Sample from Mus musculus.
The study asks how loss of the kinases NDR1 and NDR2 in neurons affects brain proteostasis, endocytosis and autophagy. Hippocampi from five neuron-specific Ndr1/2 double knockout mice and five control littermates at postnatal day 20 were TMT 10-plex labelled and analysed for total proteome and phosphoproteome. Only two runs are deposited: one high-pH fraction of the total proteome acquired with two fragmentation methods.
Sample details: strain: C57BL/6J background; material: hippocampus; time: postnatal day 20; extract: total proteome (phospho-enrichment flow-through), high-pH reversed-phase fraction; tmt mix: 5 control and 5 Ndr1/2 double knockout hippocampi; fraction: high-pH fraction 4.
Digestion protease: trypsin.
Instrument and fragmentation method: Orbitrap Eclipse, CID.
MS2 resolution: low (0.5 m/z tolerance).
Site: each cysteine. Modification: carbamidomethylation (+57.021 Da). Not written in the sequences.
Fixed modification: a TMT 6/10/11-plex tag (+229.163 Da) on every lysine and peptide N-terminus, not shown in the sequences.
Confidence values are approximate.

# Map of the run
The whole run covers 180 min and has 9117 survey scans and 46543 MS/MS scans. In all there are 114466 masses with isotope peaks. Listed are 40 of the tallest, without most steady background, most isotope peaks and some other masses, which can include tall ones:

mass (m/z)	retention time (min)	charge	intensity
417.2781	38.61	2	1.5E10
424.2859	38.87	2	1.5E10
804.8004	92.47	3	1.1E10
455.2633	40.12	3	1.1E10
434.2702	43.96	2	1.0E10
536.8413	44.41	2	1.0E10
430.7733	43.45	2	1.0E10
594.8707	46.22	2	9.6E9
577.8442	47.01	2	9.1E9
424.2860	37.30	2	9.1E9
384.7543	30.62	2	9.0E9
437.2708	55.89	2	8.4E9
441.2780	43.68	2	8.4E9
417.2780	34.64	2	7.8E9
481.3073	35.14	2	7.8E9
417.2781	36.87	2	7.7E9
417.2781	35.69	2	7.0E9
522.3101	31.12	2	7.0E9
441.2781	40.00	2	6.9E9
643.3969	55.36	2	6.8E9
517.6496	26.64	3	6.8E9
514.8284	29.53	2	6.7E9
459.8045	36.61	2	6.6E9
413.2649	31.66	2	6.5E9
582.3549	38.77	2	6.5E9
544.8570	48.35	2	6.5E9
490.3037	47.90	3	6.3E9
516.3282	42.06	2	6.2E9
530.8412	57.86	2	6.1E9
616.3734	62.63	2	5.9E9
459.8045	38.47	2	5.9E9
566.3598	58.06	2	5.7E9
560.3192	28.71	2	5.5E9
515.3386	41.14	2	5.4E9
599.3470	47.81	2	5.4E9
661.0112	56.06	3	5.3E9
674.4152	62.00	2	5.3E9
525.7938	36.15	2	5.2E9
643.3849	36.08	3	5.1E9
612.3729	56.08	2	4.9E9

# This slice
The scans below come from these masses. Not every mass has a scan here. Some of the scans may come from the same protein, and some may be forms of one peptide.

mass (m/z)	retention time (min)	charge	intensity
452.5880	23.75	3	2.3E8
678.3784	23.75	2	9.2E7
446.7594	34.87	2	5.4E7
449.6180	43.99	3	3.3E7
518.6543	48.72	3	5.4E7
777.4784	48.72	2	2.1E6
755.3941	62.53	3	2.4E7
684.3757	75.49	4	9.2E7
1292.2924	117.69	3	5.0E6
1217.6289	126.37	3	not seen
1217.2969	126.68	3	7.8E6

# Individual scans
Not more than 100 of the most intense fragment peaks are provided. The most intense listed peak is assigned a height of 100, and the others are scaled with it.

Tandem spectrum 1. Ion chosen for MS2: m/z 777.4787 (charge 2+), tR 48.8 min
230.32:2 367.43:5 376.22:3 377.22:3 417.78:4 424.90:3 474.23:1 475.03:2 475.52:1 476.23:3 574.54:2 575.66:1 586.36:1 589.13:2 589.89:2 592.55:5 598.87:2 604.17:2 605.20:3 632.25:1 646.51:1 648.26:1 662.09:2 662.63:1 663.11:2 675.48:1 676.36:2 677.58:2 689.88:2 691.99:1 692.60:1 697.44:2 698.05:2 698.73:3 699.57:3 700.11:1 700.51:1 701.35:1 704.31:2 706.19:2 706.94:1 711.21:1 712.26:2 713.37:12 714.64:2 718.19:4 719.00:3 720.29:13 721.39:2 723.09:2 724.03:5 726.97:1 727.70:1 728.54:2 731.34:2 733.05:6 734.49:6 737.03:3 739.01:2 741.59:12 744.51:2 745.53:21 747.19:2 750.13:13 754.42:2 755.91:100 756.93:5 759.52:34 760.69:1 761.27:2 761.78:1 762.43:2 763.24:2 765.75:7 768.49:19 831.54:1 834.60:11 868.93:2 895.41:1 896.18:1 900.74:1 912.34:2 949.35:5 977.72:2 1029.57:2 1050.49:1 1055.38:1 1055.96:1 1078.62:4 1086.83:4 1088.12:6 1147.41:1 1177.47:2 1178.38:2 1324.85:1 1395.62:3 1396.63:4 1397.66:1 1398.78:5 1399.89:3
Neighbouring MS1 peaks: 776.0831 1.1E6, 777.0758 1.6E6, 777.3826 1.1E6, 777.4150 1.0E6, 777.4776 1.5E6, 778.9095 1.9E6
Annotation:
376.22	y(1)
834.60	y(3)
1078.62	y(5)
476.23	b(2)
605.20	b(3)
720.29	b(4)
768.49	precursor-H2O²⁺
721.39	b(4)+i
Sequences that fit:
  FVEDTKK | very likely, 90%

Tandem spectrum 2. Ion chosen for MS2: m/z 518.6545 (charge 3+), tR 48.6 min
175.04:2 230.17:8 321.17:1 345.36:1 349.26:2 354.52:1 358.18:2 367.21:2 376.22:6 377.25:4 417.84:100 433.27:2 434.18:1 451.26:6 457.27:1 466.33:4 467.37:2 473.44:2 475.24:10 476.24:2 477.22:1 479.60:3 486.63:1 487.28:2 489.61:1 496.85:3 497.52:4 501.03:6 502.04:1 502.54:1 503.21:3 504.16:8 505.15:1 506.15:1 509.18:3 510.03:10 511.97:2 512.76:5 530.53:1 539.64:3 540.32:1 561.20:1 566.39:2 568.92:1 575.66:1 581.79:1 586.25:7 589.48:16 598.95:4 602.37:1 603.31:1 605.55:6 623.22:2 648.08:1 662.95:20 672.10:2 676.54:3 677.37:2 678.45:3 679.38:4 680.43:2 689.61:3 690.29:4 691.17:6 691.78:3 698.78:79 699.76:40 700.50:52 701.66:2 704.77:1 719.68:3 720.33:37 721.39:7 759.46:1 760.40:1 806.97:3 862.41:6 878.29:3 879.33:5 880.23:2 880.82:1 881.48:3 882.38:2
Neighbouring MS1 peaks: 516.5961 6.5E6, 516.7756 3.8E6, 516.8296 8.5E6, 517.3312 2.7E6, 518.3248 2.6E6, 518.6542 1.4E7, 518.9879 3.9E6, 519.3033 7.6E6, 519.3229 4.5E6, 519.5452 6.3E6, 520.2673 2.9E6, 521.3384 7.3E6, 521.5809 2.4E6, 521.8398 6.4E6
Annotation:
376.22	y(1)
417.84	y(3)²⁺
475.24	y(4)²⁺
589.48	y(6)²⁺
720.33	b(4)
721.39	b(4)+i
Sequences that fit:
  FVEDTKK | near certain, 99%

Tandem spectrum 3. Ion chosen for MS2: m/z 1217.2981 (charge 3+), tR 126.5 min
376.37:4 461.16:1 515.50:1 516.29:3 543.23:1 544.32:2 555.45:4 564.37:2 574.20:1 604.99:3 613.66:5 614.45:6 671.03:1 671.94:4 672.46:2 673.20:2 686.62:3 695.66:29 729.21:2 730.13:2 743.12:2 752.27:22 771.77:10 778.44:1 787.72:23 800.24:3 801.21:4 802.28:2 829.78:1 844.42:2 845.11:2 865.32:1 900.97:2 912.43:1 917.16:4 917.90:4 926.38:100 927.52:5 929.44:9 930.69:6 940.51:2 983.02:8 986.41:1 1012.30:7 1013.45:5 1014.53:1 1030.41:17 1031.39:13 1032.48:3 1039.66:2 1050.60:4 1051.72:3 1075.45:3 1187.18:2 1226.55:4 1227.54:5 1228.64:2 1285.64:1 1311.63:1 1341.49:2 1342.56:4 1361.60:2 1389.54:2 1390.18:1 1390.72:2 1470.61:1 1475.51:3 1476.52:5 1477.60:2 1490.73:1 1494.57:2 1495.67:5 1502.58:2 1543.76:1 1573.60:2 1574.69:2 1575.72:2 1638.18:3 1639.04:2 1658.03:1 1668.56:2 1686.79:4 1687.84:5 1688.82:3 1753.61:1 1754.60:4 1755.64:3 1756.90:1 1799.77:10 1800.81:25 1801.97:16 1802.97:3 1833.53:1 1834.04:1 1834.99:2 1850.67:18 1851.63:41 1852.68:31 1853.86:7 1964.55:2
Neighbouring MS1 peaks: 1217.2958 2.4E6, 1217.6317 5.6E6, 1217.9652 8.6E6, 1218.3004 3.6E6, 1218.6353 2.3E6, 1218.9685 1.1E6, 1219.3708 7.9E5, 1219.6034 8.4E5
Annotation:
1050.60	y(7)
1341.49	y(10)
771.77	y(12)²⁺
1850.67	y(15)
926.38	y(15)²⁺
800.24	b(6)
929.44	b(7)
1030.41	b(8)
1226.55	b(10)
695.66	b(11)²⁺
752.27	b(12)²⁺
1573.60	b(13)
787.72	b(13)²⁺
1686.79	b(14)
1799.77	b(15)
1012.30	b(8)-H2O
1013.45	b(8)-H2O+i
1031.39	b(8)+i
1051.72	y(7)+i
1574.69	b(13)+i
Sequences that fit:
  SPEEGAETPVYLALLPPDAEGPHGQFVQDK | near certain, 99%

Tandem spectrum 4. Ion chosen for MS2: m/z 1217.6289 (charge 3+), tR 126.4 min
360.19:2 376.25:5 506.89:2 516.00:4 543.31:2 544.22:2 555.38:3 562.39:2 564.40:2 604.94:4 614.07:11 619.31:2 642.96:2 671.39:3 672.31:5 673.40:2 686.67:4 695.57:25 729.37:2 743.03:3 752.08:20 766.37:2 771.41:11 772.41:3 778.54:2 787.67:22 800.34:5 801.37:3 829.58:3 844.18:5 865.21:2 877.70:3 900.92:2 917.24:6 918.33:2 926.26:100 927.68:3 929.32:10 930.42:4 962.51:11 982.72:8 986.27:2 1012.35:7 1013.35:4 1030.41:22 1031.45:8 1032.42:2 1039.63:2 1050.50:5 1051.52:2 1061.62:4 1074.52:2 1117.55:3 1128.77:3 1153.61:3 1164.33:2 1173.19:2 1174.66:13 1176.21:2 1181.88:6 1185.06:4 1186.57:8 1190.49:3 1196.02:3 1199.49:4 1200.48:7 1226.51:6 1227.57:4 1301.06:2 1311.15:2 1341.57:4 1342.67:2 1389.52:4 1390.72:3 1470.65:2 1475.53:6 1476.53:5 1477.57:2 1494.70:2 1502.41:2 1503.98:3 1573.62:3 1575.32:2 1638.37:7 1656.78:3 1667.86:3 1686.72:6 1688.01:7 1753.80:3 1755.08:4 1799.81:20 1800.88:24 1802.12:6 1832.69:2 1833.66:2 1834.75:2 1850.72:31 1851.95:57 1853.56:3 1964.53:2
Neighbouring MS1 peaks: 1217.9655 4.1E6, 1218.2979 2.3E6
Annotation:
376.25	y(1)
1050.50	y(7)
1341.57	y(10)
671.39	y(10)²⁺
1470.65	y(11)
771.41	y(12)²⁺
1656.78	y(13)
1753.80	y(14)
1850.72	y(15)
926.26	y(15)²⁺
672.31	b(4)
729.37	b(5)
800.34	b(6)
929.32	b(7)
1030.41	b(8)
1226.51	b(10)
614.07	b(10)²⁺
1389.52	b(11)
695.57	b(11)²⁺
752.08	b(12)²⁺
1573.62	b(13)
787.67	b(13)²⁺
1686.72	b(14)
1799.81	b(15)
1012.35	b(8)-H2O
1174.66	b(21)-H2O²⁺
673.40	b(4)+i
801.37	b(6)+i
930.42	b(7)+i
1013.35	b(8)-H2O+i
1031.45	b(8)+i
1051.52	y(7)+i
1227.57	b(10)+i
1342.67	y(10)+i
1800.88	b(15)+i
Sequences that fit:
  SPEEGAETPVYLALLPPDAEGPHGQFVQDK as its M+1 isotope | toss-up, 50%

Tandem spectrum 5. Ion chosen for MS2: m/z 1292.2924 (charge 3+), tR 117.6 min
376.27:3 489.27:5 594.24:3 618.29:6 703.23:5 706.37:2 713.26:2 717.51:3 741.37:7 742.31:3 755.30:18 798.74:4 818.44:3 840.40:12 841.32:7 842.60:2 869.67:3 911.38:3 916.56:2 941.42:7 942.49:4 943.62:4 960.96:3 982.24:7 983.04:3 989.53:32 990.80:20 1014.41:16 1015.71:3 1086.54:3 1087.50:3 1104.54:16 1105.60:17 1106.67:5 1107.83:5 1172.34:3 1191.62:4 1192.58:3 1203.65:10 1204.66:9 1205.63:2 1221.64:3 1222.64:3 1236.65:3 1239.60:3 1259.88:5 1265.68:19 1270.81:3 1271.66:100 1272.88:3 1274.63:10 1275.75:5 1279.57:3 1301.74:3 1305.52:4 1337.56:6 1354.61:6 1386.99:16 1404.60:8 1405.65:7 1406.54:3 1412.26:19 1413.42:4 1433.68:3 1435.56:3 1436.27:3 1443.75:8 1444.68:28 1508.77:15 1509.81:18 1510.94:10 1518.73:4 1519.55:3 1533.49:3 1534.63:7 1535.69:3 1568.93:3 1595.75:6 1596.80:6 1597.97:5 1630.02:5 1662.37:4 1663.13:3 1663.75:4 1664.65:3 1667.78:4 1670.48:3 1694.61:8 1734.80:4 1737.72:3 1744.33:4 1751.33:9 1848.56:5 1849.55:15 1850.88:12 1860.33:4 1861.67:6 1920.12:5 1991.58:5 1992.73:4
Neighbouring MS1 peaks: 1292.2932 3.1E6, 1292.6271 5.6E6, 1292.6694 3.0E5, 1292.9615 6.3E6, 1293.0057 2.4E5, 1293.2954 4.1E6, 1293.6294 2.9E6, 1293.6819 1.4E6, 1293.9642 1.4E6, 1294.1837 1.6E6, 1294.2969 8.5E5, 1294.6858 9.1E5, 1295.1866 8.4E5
Annotation:
376.27	y(1)
489.27	y(2)
618.29	y(3)
717.51	y(4)
818.44	y(5)
989.53	y(7)
1203.65	y(9)
1274.63	y(10)
706.37	y(11)²⁺
1508.77	y(12)
755.30	y(12)²⁺
1595.75	y(13)
1014.41	y(18)²⁺
594.24	b(3)
741.37	b(4)
840.40	b(5)
941.42	b(6)
1191.62	b(8)
1305.52	b(9)
1404.60	b(10)
1443.75	b(25)²⁺
1104.54	y(8) or b(7)
742.31	b(4)+i
841.32	b(5)+i
942.49	b(6)+i
1192.58	b(8)+i
1204.66	y(9)+i
1275.75	y(10)+i
1405.65	b(10)+i
1596.80	y(13)+i
Sequences that fit:
  CFGFVTYSNVEEADAAM[Oxidation]AASPHAVDGNTVELK | near certain, 99%

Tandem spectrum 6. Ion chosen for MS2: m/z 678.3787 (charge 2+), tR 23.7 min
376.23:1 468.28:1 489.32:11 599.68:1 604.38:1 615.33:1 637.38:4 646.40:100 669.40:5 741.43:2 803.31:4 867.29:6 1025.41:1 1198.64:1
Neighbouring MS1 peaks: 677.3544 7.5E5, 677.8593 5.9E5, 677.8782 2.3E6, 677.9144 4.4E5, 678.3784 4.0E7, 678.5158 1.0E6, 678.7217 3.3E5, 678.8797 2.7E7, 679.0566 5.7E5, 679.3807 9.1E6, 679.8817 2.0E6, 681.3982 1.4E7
Annotation:
376.23	y(1)
489.32	y(2)
604.38	y(3)
741.43	y(4)
468.28	b(2)
615.33	b(3)
867.29	b(5)
669.40	precursor-H2O²⁺
Sequences that fit:
  THM[Oxidation]HDLK | near certain, 99%

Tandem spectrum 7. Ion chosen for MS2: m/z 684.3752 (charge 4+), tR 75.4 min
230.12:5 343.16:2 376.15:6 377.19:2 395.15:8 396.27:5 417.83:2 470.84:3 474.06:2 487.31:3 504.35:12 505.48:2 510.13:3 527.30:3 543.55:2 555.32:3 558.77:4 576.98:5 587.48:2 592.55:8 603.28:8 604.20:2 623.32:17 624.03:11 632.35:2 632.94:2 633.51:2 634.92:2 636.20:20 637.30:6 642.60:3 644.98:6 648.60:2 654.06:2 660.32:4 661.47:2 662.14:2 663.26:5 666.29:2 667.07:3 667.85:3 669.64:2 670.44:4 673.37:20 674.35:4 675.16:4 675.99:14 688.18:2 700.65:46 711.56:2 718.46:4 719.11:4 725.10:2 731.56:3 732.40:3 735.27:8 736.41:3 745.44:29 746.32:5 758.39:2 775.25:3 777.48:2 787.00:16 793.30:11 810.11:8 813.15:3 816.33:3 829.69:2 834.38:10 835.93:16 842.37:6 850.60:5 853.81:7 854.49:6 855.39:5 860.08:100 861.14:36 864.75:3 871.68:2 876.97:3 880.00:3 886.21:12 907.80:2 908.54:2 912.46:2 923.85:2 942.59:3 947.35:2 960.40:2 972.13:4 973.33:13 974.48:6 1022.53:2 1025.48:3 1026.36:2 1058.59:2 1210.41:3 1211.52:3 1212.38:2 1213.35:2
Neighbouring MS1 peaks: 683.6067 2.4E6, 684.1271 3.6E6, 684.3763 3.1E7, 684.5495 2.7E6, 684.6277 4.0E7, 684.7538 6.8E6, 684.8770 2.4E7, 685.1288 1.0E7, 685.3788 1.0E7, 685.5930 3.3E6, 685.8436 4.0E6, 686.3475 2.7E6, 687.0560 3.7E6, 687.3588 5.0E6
Annotation:
376.15	y(1)
504.35	y(2)
603.28	y(3)
960.40	y(7)
700.65	y(17)³⁺
636.20	b(4)
735.27	b(5)
834.38	b(6)
810.11	b(13)²⁺
592.55	b(14)³⁺
816.33	b(6)-H2O
623.32	b(10)²⁺ or y(9)²⁺
745.44	y(11)²⁺ or b(12)²⁺
787.00	y(20)³⁺ or b(20)³⁺
505.48	y(2)+i
604.20	y(3)+i
637.30	b(4)+i
736.41	b(5)+i
Sequences that fit:
  FSGDVVLAARDEERGQTAVQK | near certain, 99%

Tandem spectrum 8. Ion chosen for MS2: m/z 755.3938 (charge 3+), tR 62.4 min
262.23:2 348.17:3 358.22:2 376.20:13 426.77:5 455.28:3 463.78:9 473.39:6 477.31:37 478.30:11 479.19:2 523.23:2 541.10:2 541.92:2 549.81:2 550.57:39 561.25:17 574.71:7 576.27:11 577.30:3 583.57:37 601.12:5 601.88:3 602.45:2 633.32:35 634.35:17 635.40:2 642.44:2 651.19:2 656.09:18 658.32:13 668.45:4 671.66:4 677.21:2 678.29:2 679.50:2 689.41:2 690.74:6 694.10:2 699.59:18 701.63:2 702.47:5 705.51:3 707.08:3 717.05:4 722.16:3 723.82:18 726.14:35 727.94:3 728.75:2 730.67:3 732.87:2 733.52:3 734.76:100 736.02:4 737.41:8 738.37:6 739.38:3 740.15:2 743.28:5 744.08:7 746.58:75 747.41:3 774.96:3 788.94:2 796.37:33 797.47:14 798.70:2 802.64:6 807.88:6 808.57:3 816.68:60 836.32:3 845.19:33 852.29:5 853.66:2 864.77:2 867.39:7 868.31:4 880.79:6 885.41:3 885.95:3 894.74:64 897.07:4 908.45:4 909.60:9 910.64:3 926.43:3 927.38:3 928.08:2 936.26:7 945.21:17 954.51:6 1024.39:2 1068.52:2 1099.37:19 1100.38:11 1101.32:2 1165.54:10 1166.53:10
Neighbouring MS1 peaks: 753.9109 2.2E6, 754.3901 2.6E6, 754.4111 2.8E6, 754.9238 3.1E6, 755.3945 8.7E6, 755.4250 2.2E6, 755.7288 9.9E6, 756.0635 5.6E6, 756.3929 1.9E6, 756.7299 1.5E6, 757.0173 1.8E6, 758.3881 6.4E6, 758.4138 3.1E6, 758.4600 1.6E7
Annotation:
376.20	y(1)
477.31	y(2)
576.27	y(3)
633.32	y(4)
796.37	y(5)
867.39	y(6)
954.51	y(7)
1068.52	y(8)
1165.54	y(9)
583.57	y(9)²⁺
678.29	y(10)²⁺
523.23	b(3)
852.29	b(6)
1099.37	b(8)
550.57	b(8)²⁺
656.09	b(10)²⁺
699.59	b(11)²⁺
734.76	b(12)²⁺
816.68	b(13)²⁺
845.19	b(14)²⁺
894.74	b(15)²⁺
945.21	b(16)²⁺
478.30	y(2)+i
577.30	y(3)+i
634.35	y(4)+i
797.47	y(5)+i
868.31	y(6)+i
1100.38	b(8)+i
Sequences that fit:
  GVHAEEGW[Trp->Kynurenin]PNSAYGVTK | very likely, 90%

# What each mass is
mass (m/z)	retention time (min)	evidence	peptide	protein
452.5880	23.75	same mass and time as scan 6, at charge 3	THM[Oxidation]HDLK	Septin5
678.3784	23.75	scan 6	THM[Oxidation]HDLK	Septin5
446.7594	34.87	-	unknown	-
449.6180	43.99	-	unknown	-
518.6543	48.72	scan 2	FVEDTKK	Cbr1
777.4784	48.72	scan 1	FVEDTKK	Cbr1
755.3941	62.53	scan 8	GVHAEEGW[Trp->Kynurenin]PNSAYGVTK	Cbr1
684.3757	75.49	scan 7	FSGDVVLAARDEERGQTAVQK	Cbr1
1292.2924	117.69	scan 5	CFGFVTYSNVEEADAAM[Oxidation]AASPHAVDGNTVELK	Hnrnpa0
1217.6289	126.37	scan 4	SPEEGAETPVYLALLPPDAEGPHGQFVQDK as its M+1 isotope (uncertain)	Cbr1, if the peptide is right
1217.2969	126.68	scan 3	SPEEGAETPVYLALLPPDAEGPHGQFVQDK	Cbr1

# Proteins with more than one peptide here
- Scans 1, 2, 3, 7 and 8: 4 peptides of Carbonyl reductase [NADPH] 1 (Cbr1, P48758). These scans cover residues 29-49, 175-198 and 243-272 of its 277 residues. Scan 4 may belong here too.